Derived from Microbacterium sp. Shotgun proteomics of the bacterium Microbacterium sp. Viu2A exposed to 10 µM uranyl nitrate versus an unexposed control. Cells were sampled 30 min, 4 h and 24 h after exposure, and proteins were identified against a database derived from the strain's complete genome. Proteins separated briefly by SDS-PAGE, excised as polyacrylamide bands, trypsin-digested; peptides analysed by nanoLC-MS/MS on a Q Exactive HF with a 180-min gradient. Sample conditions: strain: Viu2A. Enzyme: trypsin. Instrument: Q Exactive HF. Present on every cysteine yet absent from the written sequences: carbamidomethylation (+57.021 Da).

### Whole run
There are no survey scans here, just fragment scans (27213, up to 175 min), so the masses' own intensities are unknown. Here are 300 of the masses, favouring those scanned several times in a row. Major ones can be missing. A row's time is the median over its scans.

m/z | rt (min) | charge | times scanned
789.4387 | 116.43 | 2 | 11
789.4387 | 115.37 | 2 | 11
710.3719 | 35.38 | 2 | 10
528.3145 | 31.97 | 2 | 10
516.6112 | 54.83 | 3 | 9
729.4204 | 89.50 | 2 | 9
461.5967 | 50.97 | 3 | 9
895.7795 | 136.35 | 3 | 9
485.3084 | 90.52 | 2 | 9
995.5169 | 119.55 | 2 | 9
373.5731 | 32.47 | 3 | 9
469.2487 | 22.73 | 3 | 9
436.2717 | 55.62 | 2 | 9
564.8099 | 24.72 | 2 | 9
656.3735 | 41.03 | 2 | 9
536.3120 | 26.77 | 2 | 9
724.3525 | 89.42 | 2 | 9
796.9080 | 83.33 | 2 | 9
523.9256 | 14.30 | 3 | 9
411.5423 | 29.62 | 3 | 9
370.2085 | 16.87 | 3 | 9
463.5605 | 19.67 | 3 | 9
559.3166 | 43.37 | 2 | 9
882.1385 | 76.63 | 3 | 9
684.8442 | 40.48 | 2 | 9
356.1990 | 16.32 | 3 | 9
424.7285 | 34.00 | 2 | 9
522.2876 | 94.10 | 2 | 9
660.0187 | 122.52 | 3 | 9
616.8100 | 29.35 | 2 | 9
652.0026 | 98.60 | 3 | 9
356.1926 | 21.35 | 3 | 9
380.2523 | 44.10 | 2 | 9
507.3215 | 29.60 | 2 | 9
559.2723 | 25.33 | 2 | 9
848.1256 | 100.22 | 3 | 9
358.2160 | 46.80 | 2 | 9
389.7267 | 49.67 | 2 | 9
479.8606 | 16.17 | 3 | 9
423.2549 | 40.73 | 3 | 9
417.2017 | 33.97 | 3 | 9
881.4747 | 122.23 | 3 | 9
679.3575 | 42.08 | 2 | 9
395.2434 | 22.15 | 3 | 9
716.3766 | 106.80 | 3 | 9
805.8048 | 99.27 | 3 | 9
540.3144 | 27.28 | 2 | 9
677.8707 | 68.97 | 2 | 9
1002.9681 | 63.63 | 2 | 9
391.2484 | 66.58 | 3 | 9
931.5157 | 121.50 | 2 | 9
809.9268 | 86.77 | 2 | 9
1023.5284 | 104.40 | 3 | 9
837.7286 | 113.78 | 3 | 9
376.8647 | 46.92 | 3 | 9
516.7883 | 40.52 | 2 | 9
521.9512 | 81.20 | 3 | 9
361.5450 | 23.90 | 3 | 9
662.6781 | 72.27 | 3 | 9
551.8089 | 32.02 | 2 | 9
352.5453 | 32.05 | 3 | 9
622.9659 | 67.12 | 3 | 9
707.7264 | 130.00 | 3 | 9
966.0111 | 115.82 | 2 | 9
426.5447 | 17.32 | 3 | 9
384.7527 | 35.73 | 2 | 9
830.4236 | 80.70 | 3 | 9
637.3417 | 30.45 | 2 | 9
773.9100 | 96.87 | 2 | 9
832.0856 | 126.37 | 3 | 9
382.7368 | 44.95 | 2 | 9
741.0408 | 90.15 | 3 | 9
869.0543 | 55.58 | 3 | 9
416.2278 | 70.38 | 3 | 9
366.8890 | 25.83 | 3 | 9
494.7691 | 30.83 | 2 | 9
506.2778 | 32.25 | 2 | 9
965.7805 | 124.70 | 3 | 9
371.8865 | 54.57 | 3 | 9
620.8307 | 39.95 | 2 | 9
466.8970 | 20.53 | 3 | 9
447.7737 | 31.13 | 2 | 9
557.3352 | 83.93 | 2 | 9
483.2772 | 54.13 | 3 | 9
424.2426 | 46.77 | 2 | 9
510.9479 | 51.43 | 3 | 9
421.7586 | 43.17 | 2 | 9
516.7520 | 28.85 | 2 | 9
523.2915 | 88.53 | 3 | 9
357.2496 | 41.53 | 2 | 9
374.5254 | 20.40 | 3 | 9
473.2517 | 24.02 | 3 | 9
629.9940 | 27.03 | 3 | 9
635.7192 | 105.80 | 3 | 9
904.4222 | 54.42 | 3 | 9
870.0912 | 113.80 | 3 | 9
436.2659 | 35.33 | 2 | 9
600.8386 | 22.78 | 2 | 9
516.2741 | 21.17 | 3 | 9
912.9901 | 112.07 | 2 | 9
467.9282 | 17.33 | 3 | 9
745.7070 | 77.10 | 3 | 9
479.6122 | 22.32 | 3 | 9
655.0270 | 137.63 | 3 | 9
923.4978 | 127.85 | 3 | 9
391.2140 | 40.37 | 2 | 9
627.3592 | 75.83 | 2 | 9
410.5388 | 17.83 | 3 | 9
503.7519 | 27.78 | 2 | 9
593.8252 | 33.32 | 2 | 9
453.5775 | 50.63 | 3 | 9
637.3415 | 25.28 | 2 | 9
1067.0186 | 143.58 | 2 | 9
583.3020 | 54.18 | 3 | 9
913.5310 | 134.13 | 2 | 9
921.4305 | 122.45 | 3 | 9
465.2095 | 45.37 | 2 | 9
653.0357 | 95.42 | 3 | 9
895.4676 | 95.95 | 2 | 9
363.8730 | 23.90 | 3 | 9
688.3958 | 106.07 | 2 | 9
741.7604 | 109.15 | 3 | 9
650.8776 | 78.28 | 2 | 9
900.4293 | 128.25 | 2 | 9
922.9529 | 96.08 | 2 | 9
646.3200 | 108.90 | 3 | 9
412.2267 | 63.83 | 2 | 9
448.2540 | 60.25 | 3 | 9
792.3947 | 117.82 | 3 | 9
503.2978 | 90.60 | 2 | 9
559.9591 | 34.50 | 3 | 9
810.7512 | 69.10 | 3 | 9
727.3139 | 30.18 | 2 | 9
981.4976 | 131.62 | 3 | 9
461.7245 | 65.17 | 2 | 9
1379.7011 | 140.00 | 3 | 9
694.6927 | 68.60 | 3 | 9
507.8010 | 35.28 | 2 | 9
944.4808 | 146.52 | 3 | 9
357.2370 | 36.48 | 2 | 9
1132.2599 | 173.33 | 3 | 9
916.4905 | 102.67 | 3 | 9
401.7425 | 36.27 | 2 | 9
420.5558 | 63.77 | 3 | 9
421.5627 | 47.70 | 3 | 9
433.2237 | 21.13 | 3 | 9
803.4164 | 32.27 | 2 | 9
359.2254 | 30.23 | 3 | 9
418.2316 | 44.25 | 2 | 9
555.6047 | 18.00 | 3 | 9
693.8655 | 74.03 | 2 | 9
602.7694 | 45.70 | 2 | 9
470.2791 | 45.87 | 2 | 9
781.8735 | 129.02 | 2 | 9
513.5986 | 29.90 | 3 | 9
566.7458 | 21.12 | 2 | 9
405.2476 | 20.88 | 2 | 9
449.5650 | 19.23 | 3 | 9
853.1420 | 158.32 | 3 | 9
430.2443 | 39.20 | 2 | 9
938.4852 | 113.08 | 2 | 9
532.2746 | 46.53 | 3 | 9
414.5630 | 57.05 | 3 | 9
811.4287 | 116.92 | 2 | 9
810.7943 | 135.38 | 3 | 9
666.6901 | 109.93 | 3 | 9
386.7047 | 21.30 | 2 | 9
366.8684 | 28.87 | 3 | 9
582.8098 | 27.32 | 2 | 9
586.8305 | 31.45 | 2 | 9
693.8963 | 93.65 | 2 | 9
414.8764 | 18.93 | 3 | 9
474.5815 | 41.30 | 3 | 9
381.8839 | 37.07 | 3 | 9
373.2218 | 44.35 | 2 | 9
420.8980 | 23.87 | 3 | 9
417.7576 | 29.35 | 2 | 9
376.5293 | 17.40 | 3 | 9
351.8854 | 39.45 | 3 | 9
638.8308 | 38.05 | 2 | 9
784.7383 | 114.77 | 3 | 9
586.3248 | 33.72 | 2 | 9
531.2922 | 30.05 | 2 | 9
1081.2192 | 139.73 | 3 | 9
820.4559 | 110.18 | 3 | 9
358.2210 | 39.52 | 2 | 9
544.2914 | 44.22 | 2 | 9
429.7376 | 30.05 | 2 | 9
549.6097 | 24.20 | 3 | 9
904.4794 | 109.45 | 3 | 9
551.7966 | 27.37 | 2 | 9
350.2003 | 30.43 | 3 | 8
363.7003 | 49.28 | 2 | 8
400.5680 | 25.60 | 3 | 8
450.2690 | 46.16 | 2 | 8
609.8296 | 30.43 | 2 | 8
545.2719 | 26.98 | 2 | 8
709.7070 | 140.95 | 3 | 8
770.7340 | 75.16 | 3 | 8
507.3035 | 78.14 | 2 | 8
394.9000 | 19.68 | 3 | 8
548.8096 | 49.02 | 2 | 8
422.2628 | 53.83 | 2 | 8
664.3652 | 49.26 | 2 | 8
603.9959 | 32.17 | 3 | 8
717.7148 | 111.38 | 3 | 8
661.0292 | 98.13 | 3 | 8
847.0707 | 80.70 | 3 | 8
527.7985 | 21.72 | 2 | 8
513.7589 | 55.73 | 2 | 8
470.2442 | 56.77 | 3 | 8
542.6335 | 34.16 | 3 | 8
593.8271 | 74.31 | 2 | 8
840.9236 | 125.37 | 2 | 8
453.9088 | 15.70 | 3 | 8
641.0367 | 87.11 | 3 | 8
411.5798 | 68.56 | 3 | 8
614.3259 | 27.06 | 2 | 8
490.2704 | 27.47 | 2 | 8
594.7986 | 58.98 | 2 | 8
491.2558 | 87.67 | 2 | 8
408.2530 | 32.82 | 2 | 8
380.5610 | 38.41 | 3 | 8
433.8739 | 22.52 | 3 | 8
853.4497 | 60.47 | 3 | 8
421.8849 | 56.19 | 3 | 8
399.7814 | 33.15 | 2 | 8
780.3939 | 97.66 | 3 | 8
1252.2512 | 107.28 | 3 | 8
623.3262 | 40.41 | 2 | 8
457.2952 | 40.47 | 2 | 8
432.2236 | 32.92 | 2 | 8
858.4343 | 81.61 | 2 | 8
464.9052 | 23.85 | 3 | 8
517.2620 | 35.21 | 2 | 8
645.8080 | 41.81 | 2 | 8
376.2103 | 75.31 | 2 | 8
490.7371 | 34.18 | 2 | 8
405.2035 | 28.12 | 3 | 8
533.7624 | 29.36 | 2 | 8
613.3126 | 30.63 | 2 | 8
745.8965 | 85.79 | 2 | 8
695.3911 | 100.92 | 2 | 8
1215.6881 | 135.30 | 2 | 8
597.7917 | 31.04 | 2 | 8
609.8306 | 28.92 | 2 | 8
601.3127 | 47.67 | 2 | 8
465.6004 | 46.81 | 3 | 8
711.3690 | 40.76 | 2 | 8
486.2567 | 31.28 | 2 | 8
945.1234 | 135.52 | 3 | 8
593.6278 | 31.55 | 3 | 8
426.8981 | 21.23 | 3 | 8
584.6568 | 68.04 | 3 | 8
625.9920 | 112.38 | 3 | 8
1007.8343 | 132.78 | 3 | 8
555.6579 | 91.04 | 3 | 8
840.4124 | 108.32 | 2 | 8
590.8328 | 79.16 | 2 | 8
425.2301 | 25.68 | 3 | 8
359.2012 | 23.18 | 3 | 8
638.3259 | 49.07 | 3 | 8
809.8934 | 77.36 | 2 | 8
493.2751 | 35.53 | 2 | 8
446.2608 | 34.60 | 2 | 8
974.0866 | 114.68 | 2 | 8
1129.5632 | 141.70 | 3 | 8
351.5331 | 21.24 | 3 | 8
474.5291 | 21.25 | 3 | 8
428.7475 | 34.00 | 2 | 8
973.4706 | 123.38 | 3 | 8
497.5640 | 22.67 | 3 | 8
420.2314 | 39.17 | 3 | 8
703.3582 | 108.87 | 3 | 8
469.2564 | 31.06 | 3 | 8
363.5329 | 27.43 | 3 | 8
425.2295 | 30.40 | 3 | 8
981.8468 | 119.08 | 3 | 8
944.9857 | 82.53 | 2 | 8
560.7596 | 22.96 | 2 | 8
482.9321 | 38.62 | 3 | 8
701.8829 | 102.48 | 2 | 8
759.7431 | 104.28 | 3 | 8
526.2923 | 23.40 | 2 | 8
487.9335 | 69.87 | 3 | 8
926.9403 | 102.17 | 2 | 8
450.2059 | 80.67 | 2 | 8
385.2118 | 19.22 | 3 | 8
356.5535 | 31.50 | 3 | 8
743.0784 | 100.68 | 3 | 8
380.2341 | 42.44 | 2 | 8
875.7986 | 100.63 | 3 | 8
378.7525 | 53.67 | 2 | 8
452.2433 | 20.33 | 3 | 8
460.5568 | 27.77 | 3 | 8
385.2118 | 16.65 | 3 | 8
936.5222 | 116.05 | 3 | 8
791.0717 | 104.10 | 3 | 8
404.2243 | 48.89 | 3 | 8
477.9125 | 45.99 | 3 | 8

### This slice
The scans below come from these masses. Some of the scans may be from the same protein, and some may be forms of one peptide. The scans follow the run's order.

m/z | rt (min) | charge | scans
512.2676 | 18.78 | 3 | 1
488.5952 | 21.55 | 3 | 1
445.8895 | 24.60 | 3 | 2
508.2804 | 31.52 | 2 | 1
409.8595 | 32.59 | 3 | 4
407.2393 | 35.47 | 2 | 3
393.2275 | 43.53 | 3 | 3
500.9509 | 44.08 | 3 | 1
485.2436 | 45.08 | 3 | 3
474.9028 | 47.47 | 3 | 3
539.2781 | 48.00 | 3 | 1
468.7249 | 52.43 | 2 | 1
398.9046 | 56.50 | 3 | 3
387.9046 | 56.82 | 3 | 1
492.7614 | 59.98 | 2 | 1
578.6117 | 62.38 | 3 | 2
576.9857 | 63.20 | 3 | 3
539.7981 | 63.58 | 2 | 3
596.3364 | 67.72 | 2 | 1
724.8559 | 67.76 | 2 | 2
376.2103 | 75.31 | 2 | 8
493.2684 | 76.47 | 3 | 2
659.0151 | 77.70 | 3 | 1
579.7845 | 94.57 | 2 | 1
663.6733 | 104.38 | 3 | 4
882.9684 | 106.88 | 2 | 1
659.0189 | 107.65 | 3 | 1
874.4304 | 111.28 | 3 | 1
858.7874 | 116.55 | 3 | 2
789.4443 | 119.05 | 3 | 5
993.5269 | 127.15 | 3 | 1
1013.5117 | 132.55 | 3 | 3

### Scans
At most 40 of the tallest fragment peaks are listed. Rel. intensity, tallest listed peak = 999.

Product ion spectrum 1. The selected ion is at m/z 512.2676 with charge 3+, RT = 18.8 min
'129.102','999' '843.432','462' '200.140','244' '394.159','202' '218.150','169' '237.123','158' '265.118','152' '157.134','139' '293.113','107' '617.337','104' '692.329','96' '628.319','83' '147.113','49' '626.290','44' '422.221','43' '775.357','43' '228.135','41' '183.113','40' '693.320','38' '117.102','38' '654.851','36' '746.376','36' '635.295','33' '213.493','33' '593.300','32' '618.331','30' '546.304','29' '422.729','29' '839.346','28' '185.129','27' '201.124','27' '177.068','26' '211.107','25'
Sequences that fit:
1. AKTYEVPEAGRDAK	almost certain, 99%
Interpreted peaks: {"y1": 147.113, "y2": 218.150, "y5": 546.304, "y6": 617.337, "y7": 746.376, "y8": 843.432, "y8(2+)": 422.221, "b2": 200.140, "b5": 593.300, "y1-H2O": 129.102, "y2-NH3": 201.124, "b2-NH3": 183.113, "int TYE": 394.159, "int PEAGRD": 626.290}

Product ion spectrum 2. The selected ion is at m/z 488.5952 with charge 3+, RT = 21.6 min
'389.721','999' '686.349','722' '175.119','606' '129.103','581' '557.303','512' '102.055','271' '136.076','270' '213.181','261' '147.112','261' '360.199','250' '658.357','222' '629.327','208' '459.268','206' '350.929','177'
Sequences that fit:
1. RTAVEEYRVQGR	highly likely, 90%
Interpreted peaks: {"y1": 175.119, "y3": 360.199, "y4": 459.268, "y6(2+)": 389.721, "b5": 557.303, "b6": 686.349, "a6": 658.357, "imm. E": 102.055, "imm. Y": 136.076}

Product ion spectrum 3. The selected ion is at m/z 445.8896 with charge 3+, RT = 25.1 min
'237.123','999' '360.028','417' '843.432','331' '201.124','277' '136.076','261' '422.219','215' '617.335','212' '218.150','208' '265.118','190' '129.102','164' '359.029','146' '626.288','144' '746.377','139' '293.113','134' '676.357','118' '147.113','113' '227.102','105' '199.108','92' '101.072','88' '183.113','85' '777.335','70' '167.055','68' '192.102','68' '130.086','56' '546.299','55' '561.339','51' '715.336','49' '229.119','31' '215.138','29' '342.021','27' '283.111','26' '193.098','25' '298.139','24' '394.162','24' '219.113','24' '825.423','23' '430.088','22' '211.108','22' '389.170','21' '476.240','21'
Against scan 1, this peptide measures about 199.13 Da lighter. The peaks in common include that scan's y1, y2, y5, y6, y7, y8 and y8(2+). Moved by the same mass: that scan's b5 to 394.162 (b3 here).
Sequences that fit:
1. TYEVPEAGRDAK	almost certain, 99%
Interpreted peaks: {"y1": 147.113, "y2": 218.150, "y5": 546.299, "y6": 617.335, "y7": 746.377, "y8": 843.432, "y8(2+)": 422.219, "b2": 265.118, "b3": 394.162, "y1-H2O": 129.102, "y1-NH3": 130.086, "y2-NH3": 201.124, "y8-H2O": 825.423, "a2": 237.123, "int PE-CO": 199.108, "int EV-H2O": 211.108, "int PE": 227.102, "int EV": 229.119, "int YE": 293.113, "int PEA": 298.139, "int PEAGRD": 626.288, "imm. Y": 136.076}

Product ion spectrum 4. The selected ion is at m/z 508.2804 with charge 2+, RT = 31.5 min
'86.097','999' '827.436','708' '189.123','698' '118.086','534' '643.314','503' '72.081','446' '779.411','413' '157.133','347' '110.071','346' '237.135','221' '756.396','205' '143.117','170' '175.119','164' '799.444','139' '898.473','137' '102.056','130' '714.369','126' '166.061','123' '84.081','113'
Sequences that fit:
1. TRQQELAAV	almost certain, 99%
Interpreted peaks: {"y1": 118.086, "y2": 189.123, "b5": 643.314, "b6": 756.396, "b7": 827.436, "b8": 898.473, "a7": 799.444, "imm. V": 72.081, "imm. L/I": 86.097, "imm. E": 102.056}

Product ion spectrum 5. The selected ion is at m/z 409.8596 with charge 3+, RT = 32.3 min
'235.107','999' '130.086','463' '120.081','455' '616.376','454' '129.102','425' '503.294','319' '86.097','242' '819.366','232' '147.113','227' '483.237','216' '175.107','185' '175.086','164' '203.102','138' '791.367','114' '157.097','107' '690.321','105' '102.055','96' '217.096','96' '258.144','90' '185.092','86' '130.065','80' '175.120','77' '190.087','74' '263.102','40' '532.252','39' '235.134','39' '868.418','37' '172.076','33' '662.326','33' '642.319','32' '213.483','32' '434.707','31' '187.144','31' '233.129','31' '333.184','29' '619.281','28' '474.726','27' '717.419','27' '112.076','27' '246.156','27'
Sequences that fit:
1. DFPYRDSAEK	highly likely, 90%
Interpreted peaks: {"y1": 147.113, "y7": 868.418, "y7(2+)": 434.707, "y8(2+)": 483.237, "b2": 263.102, "y1-H2O": 129.102, "y1-NH3": 130.086, "y2-H2O": 258.144, "y8-NH3(2+)": 474.726, "a2": 235.107, "int PYRD": 532.252, "int PYRDS": 619.281, "int PYRDSA": 690.321, "imm. E": 102.055, "imm. F": 120.081}

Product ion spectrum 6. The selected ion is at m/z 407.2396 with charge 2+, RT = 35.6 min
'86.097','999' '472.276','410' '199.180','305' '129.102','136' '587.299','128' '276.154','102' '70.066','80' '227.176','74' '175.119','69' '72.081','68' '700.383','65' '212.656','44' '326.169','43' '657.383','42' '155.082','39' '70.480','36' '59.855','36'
Sequences that fit:
1. ILDPVEK	almost certain, 99%
Interpreted peaks: {"y2": 276.154, "y4": 472.276, "y5": 587.299, "y6": 700.383, "b2": 227.176, "y1-H2O": 129.102, "a2": 199.180, "int LDP": 326.169, "imm. P": 70.066, "imm. V": 72.081, "imm. L/I": 86.097}

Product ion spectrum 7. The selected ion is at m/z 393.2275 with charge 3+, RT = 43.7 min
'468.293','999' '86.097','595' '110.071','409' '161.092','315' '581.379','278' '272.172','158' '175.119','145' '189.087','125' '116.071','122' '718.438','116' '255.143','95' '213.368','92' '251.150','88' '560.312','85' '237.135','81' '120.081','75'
Sequences that fit:
1. TSTAVHLPVPR	almost certain, 99%
Interpreted peaks: {"y1": 175.119, "y2": 272.172, "y4": 468.293, "y5": 581.379, "y6": 718.438, "b2": 189.087, "y2-NH3": 255.143, "a2": 161.092, "int VH": 237.135, "int HL": 251.150, "imm. L/I": 86.097, "imm. H": 110.071}

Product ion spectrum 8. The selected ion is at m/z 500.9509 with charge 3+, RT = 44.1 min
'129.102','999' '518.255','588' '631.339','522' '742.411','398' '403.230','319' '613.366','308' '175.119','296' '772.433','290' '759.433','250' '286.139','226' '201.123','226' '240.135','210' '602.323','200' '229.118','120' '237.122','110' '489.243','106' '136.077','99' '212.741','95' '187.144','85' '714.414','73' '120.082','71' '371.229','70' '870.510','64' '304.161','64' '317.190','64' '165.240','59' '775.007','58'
Sequences that fit:
1. LRETIEKLDVER	almost certain, 99%
Interpreted peaks: {"y1": 175.119, "y2": 304.161, "y3": 403.230, "y4": 518.255, "y5": 631.339, "y6": 759.433, "b5": 613.366, "b6": 742.411, "b7": 870.510, "a6": 714.414, "int LD-CO": 201.123, "int LD": 229.118, "int IEK": 371.229}

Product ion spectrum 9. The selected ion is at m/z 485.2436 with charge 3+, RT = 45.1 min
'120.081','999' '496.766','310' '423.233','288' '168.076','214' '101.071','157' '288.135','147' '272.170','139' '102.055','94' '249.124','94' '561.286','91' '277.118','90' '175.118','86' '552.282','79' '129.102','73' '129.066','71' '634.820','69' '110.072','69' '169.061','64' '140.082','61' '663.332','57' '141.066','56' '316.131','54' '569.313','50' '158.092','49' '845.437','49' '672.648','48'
Sequences that fit:
1. QGFEFGTTTGRPR	almost certain, 99%
Interpreted peaks: {"y1": 175.118, "y2": 272.170, "y8(2+)": 423.233, "y9(2+)": 496.766, "y10(2+)": 561.286, "y11(2+)": 634.820, "y12(2+)": 663.332, "y5-NH3": 569.313, "y10-H2O(2+)": 552.282, "b2-H2O": 168.076, "b2-NH3": 169.061, "b3-NH3": 316.131, "a1": 101.071, "a2": 158.092, "int FE-CO": 249.124, "int FE": 277.118, "imm. E": 102.055, "imm. F": 120.081}

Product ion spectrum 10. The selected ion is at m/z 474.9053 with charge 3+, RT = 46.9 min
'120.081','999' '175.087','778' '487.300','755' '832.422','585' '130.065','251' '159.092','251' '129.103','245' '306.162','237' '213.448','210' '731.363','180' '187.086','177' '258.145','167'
Sequences that fit:
1. FWTGVTEDPKSR	highly likely, 90%
Interpreted peaks: {"y4": 487.300, "y6": 731.363, "y7": 832.422, "a2": 306.162, "int TGV": 258.145, "imm. F": 120.081, "imm. W": 159.092}

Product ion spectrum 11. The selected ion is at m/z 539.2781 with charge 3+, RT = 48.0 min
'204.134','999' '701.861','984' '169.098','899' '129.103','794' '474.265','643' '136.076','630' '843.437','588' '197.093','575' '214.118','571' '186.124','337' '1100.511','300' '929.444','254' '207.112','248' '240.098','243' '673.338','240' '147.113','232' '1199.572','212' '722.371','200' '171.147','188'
Sequences that fit:
1. VNPGNIREFDGNVGK	highly likely, 90%
Interpreted peaks: {"y1": 147.113, "y2": 204.134, "y5": 474.265, "y13(2+)": 701.861, "b2": 214.118, "b11": 1199.572, "y1-H2O": 129.103, "b2-NH3": 197.093, "a2": 186.124}

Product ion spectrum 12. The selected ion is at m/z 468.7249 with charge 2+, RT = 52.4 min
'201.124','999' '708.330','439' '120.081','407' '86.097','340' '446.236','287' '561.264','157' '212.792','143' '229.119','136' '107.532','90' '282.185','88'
Sequences that fit:
1. DIFDSSPR	highly likely, 90%
Interpreted peaks: {"y4": 446.236, "y5": 561.264, "y6": 708.330, "b2": 229.119, "a2": 201.124, "imm. L/I": 86.097, "imm. F": 120.081}

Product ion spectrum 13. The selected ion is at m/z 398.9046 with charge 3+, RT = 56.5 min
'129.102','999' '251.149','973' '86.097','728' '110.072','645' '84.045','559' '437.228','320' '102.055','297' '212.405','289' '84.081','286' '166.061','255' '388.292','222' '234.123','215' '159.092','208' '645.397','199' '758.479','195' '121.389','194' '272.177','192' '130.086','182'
Sequences that fit:
1. LHWLEQLKK	almost certain, 99%
Interpreted peaks: {"y3": 388.292, "y5": 645.397, "y6": 758.479, "b2": 251.149, "b3": 437.228, "y1-H2O": 129.102, "y1-NH3": 130.086, "imm. E-H2O": 84.045, "imm. K-NH3": 84.081, "imm. L/I": 86.097, "imm. E": 102.055, "imm. H": 110.072, "imm. W": 159.092}

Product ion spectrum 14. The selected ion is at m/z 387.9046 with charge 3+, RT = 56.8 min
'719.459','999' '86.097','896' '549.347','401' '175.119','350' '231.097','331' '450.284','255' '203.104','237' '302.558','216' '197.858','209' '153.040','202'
Sequences that fit:
1. VTEIAVVFKR	highly likely, 90%
Interpreted peaks: {"y1": 175.119, "y3": 450.284, "y4": 549.347, "y6": 719.459, "int TE-CO": 203.104, "int TE": 231.097, "imm. L/I": 86.097}

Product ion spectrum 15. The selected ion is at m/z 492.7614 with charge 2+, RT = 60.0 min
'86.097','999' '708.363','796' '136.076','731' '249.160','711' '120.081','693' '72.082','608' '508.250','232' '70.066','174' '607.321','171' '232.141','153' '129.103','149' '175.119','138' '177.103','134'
Sequences that fit:
1. IYTVFEGR	almost certain, 99%
Interpreted peaks: {"y1": 175.119, "y2": 232.141, "y4": 508.250, "y5": 607.321, "y6": 708.363, "a2": 249.160, "imm. V": 72.082, "imm. L/I": 86.097, "imm. F": 120.081, "imm. Y": 136.076}

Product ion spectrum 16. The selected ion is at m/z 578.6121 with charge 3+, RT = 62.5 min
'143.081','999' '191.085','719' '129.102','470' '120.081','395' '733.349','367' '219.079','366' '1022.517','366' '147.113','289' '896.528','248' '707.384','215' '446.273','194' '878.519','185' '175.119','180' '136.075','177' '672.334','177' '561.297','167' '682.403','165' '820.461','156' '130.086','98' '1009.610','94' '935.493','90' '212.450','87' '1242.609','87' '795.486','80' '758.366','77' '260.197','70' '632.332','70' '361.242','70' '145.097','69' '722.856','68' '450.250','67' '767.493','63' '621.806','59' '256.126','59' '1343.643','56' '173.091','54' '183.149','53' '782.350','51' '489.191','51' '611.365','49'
Sequences that fit:
1. SMATTGYSDLKEFQR	almost certain, 99%
Interpreted peaks: {"y1": 175.119, "y3": 450.250, "y5": 707.384, "y6": 820.461, "y7": 935.493, "y8": 1022.517, "y10": 1242.609, "y10(2+)": 621.806, "y11": 1343.643, "y11(2+)": 672.334, "y12(2+)": 722.856, "y13(2+)": 758.366, "b2": 219.079, "a2": 191.085, "int AT-CO": 145.097, "int AT": 173.091, "imm. F": 120.081, "imm. Y": 136.075}

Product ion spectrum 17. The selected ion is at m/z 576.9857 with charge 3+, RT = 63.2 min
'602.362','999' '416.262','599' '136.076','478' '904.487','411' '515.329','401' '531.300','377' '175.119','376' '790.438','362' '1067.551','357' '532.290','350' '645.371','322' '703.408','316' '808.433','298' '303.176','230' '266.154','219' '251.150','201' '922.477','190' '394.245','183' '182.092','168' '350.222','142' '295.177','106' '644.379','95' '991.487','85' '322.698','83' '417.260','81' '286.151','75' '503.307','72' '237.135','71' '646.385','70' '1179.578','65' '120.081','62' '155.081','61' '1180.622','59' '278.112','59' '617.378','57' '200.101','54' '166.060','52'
Sequences that fit:
1. QAIVHLYNSTSVLQR	almost certain, 99%
Interpreted peaks: {"y1": 175.119, "y2": 303.176, "y3": 416.262, "y4": 515.329, "y5": 602.362, "y6": 703.408, "y7": 790.438, "y8": 904.487, "y9": 1067.551, "y10": 1180.622, "b2": 200.101, "y2-NH3": 286.151, "b2-H2O": 182.092, "b3-H2O": 295.177, "b4-H2O": 394.245, "b5-H2O": 531.300, "b5-NH3": 532.290, "b5-H2O(2+)": 266.154, "b6-H2O": 644.379, "b6-NH3": 645.371, "b6-H2O(2+)": 322.698, "b7-NH3": 808.433, "b8-NH3": 922.477, "int VH": 237.135, "int HL": 251.150, "int YN": 278.112, "imm. Y": 136.076}

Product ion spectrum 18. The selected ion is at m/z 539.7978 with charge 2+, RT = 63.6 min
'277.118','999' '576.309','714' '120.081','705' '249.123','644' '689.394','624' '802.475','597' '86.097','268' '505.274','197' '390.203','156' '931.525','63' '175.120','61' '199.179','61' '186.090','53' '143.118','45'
Sequences that fit:
1. FELLATQTR	almost certain, 99%
Interpreted peaks: {"y1": 175.120, "y4": 505.274, "y5": 576.309, "y6": 689.394, "y7": 802.475, "y8": 931.525, "b2": 277.118, "b3": 390.203, "a2": 249.123, "imm. L/I": 86.097, "imm. F": 120.081}

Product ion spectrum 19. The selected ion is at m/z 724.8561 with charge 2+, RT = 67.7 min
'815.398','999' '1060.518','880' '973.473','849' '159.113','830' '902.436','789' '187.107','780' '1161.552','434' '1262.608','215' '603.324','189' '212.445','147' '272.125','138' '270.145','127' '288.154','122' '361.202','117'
Sequences that fit:
1. SVTTSASPDELWR	almost certain, 99%
Interpreted peaks: {"y2": 361.202, "y4": 603.324, "y6": 815.398, "y7": 902.436, "y8": 973.473, "y10": 1161.552, "y11": 1262.608, "b2": 187.107, "b3": 288.154, "b3-H2O": 270.145, "a2": 159.113}

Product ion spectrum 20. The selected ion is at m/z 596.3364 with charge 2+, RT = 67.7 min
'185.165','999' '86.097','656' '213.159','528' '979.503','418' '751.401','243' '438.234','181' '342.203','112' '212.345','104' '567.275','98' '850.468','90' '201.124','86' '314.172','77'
Sequences that fit:
1. LVEVALEYGAK	almost certain, 99%
Interpreted peaks: {"y4": 438.234, "y5": 567.275, "y7": 751.401, "y8": 850.468, "y9": 979.503, "b2": 213.159, "b3": 342.203, "y2-NH3": 201.124, "a2": 185.165, "int ALE": 314.172, "imm. L/I": 86.097}

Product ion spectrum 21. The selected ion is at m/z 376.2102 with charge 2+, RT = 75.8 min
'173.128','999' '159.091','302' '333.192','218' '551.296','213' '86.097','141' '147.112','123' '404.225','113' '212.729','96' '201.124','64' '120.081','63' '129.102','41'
Sequences that fit:
1. LSFAASR	about even, 55%
Interpreted peaks: {"y3": 333.192, "y4": 404.225, "y5": 551.296, "b2": 201.124, "a2": 173.128, "imm. L/I": 86.097, "imm. F": 120.081}

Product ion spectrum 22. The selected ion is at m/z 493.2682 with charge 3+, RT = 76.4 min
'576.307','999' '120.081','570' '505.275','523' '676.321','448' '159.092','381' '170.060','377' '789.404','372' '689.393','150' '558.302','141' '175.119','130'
Against scan 18, the neutral mass is about 399.20 Da heavier. Shared peaks include scan 18's y1, y4, y5 and y6. Moved by the same mass: scan 18's b2 to 676.321 (b5 here), b3 to 789.404 (b6 here).
Sequences that fit:
1. WGRFELLATQTR	highly likely, 90%
Interpreted peaks: {"y1": 175.119, "y4": 505.275, "y5": 576.307, "y6": 689.393, "b5": 676.321, "b6": 789.404, "y5-H2O": 558.302, "imm. F": 120.081, "imm. W": 159.092}

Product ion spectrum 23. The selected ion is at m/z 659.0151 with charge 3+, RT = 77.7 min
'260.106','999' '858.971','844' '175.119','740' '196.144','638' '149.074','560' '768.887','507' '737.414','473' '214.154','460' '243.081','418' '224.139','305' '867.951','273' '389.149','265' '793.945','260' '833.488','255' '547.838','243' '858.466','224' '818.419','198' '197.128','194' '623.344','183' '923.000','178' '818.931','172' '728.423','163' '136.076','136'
Sequences that fit:
1. MQELYSEPIRPELITR	highly likely, 90%
Interpreted peaks: {"y1": 175.119, "y6": 728.423, "y9(2+)": 547.838, "y12(2+)": 737.414, "y13(2+)": 793.945, "y14(2+)": 858.466, "b2": 260.106, "b3": 389.149, "b2-NH3": 243.081, "imm. Y": 136.076}

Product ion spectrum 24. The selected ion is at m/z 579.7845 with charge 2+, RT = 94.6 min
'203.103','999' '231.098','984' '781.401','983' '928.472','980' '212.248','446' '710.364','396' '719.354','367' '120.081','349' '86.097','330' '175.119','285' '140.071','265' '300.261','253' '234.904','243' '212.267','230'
Sequences that fit:
1. TEFAMSIFGR	highly likely, 90%
Interpreted peaks: {"y1": 175.119, "y6": 710.364, "y7": 781.401, "y8": 928.472, "b2": 231.098, "a2": 203.103, "imm. L/I": 86.097, "imm. F": 120.081}

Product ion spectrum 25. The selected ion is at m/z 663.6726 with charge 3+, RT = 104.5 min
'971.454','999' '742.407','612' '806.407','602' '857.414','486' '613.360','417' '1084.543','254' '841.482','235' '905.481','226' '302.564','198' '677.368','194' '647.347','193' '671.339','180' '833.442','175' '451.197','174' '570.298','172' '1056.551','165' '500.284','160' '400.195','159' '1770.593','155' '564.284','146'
Sequences that fit:
1. RQDGLTGENLVELLEM[Oxidation]R	almost certain, 99%
Interpreted peaks: {"y3": 451.197, "y4": 564.284, "y5": 677.368, "y6": 806.407, "y7": 905.481, "b3": 400.195, "b5": 570.298, "b6": 671.339, "b8": 857.414, "b9": 971.454, "b10": 1084.543, "y4-CH4SO": 500.284, "y6-CH4SO": 742.407, "y7-CH4SO": 841.482, "a10": 1056.551}

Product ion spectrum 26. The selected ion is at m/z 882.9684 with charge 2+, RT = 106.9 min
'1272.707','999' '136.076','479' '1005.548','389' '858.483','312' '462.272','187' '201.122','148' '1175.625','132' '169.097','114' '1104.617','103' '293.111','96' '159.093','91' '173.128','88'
Sequences that fit:
1. SLYEPAVFGALQLSNR	highly likely, 90%
Interpreted peaks: {"y8": 858.483, "y9": 1005.548, "y10": 1104.617, "y12": 1272.707, "b2": 201.122, "a2": 173.128, "int PA": 169.097, "int YE": 293.111, "imm. Y": 136.076}

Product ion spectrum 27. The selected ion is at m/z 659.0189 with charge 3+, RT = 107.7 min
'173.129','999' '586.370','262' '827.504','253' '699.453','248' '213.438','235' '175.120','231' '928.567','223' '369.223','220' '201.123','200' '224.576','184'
Sequences that fit:
1. TPFREETWTQLLQGIR	highly likely, 90%
Interpreted peaks: {"y1": 175.120, "y5": 586.370, "y6": 699.453, "y8": 928.567}

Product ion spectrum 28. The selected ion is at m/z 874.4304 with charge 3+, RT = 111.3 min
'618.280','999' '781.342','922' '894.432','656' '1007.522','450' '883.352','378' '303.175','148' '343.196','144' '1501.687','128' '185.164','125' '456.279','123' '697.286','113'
Sequences that fit:
1. VLSGVYPYGTYDGEILLYGEEQR	highly likely, 90%
Interpreted peaks: {"y2": 303.175, "y5": 618.280, "y6": 781.342, "y7": 894.432, "y8": 1007.522, "b5": 456.279, "b14": 1501.687, "a2": 185.164}

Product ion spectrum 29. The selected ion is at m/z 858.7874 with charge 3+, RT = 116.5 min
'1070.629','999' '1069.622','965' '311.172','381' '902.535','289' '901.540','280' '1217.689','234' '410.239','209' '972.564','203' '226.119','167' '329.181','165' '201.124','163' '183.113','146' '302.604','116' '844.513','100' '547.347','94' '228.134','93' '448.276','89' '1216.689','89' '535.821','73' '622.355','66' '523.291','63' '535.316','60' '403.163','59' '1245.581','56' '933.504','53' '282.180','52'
Sequences that fit:
1. GAVTVTDAQWDTLFPAGPTVVTTVK	highly likely, 90%
Interpreted peaks: {"y4": 448.276, "y5": 547.347, "y8": 844.513, "y9": 901.540, "y10": 972.564, "y11": 1069.622, "y11(2+)": 535.316, "y12": 1216.689, "b3": 228.134, "b4": 329.181, "b12": 1245.581, "b4-H2O": 311.172, "b5-H2O": 410.239, "int VT-H2O": 183.113, "int VT": 201.124, "int PAG": 226.119, "int WDT": 403.163, "y11(2+) M+1": 535.821, "y9 M+1": 902.535, "y11 M+1": 1070.629}

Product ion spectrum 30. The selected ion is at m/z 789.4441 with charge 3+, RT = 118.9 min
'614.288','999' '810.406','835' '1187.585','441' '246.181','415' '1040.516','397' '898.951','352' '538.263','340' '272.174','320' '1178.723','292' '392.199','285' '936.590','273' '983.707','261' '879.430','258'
Sequences that fit:
1. DVQRDPVHQIIEHIDLLVVK	highly likely, 90%
Interpreted peaks: {"y2": 246.181, "y8": 936.590, "y10": 1178.723, "b5": 614.288, "b7": 810.406, "b9(2+)": 538.263}

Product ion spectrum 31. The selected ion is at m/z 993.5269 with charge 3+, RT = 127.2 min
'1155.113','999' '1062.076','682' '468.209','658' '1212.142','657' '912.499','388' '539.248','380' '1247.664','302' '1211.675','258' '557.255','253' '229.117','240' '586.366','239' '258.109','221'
Sequences that fit:
1. EVADAALWALDNPGISREELLEGLIQR	about even, 60%
Interpreted peaks: {"y5": 586.366, "y16(2+)": 912.499, "y19(2+)": 1062.076, "y20(2+)": 1155.113, "b2": 229.117, "b6": 557.255, "b5-H2O": 468.209, "b6-H2O": 539.248, "int ADA": 258.109}

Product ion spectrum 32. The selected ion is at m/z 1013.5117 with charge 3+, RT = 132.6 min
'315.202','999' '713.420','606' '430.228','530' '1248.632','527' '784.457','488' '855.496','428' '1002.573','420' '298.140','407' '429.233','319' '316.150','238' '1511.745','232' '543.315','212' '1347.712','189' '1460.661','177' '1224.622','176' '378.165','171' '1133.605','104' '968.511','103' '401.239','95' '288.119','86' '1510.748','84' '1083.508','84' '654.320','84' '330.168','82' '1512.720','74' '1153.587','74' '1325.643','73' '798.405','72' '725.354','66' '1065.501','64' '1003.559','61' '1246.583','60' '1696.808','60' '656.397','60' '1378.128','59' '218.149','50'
Sequences that fit: no peptide assigned

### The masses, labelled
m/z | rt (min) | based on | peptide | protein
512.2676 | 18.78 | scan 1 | AKTYEVPEAGRDAK | gyrA
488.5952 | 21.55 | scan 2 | RTAVEEYRVQGR | gyrA
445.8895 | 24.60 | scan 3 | TYEVPEAGRDAK | gyrA
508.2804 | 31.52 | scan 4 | TRQQELAAV | leuA
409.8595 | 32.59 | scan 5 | DFPYRDSAEK | argG
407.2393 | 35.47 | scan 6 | ILDPVEK | zwf
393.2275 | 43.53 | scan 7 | TSTAVHLPVPR | 4-hydroxy-3-methylbut-2-enyl diphosphate reductase (A0ACD4B2R6)
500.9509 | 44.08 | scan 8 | LRETIEKLDVER | zwf
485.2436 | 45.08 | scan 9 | QGFEFGTTTGRPR | Adenylosuccinate synthase (A0ACD4B5X1)
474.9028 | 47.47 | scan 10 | FWTGVTEDPKSR | ileS
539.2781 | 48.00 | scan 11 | VNPGNIREFDGNVGK | ispG
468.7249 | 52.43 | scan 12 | DIFDSSPR | RNA methyltransferase (A0A4Y4B782)
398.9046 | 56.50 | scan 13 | LHWLEQLKK | Exodeoxyribonuclease III (A0AAJ5VAL3)
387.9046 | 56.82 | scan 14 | VTEIAVVFKR | zwf
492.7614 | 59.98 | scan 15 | IYTVFEGR | gguA
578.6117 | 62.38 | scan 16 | SMATTGYSDLKEFQR | GuaB3 family IMP dehydrogenase-related protein (A0ACD4BCW0)
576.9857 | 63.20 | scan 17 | QAIVHLYNSTSVLQR | leuA
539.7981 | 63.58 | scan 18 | FELLATQTR | leuA
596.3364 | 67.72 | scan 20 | LVEVALEYGAK | 4-hydroxy-3-methylbut-2-enyl diphosphate reductase (A0ACD4B2R6)
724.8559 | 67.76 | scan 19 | SVTTSASPDELWR | SDR family oxidoreductase (A0AAD3X0M5)
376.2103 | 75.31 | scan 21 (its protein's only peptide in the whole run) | LSFAASR (uncertain) | Lipoprotein (A0A4Y3QRY9), if the peptide is right (rests on one peptide)
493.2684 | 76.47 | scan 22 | WGRFELLATQTR | leuA
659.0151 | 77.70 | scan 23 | MQELYSEPIRPELITR | GuaB3 family IMP dehydrogenase-related protein (A0ACD4BCW0)
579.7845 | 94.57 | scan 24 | TEFAMSIFGR | gguA
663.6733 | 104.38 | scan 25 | RQDGLTGENLVELLEM[Oxidation]R | rpsD
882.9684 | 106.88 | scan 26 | SLYEPAVFGALQLSNR | Alkene reductase (A0AAD3X2U5)
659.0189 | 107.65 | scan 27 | TPFREETWTQLLQGIR | zwf
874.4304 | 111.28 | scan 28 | VLSGVYPYGTYDGEILLYGEEQR | gguA
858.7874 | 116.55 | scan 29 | GAVTVTDAQWDTLFPAGPTVVTTVK | Htaa domain-containing protein (A0AAD3X0I5)
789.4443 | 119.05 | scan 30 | DVQRDPVHQIIEHIDLLVVK | rplY
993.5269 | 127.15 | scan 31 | EVADAALWALDNPGISREELLEGLIQR (uncertain) | gyrA, if the peptide is right
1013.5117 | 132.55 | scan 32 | unknown | -

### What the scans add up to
- Scans 1, 2 and 3: 3 peptides of DNA gyrase subunit A (gyrA, A0A4Y4B5T4, Microbacterium maritypicum). These scans cover residues 580-593 and 736-747 of its 851 residues. Scan 31 may belong here too.
- Scans 4, 17, 18 and 22: 4 peptides of 2-isopropylmalate synthase (leuA, A0AAJ5VDW3, Microbacterium maritypicum). These scans cover residues 131-145, 463-474 and 576-584 of its 584 residues.
- Scans 6, 8, 14 and 27: 4 peptides of Glucose-6-phosphate dehydrogenase (zwf, A0ACD4BAP3, Microbacterium maritypicum). These scans cover residues 89-104, 119-130, 373-382 and 474-480 of its 516 residues.
- Scans 7 and 20: 2 peptides of 4-hydroxy-3-methylbut-2-enyl diphosphate reductase (NMQ05_12080, A0ACD4B2R6, Microbacterium maritypicum). These scans cover residues 2-12 and 259-269 of its 359 residues.
- Scans 15, 24 and 28: 3 peptides of Sugar ABC transporter ATP-binding protein (gguA, A0ACD4BAS7, Microbacterium maritypicum). These scans cover residues 50-72, 304-313 and 478-485 of its 513 residues.
- Scans 16 and 23: 2 peptides of GuaB3 family IMP dehydrogenase-related protein (NMQ05_05310, A0ACD4BCW0, Microbacterium maritypicum). These scans cover residues 106-121 and 347-361 of its 371 residues.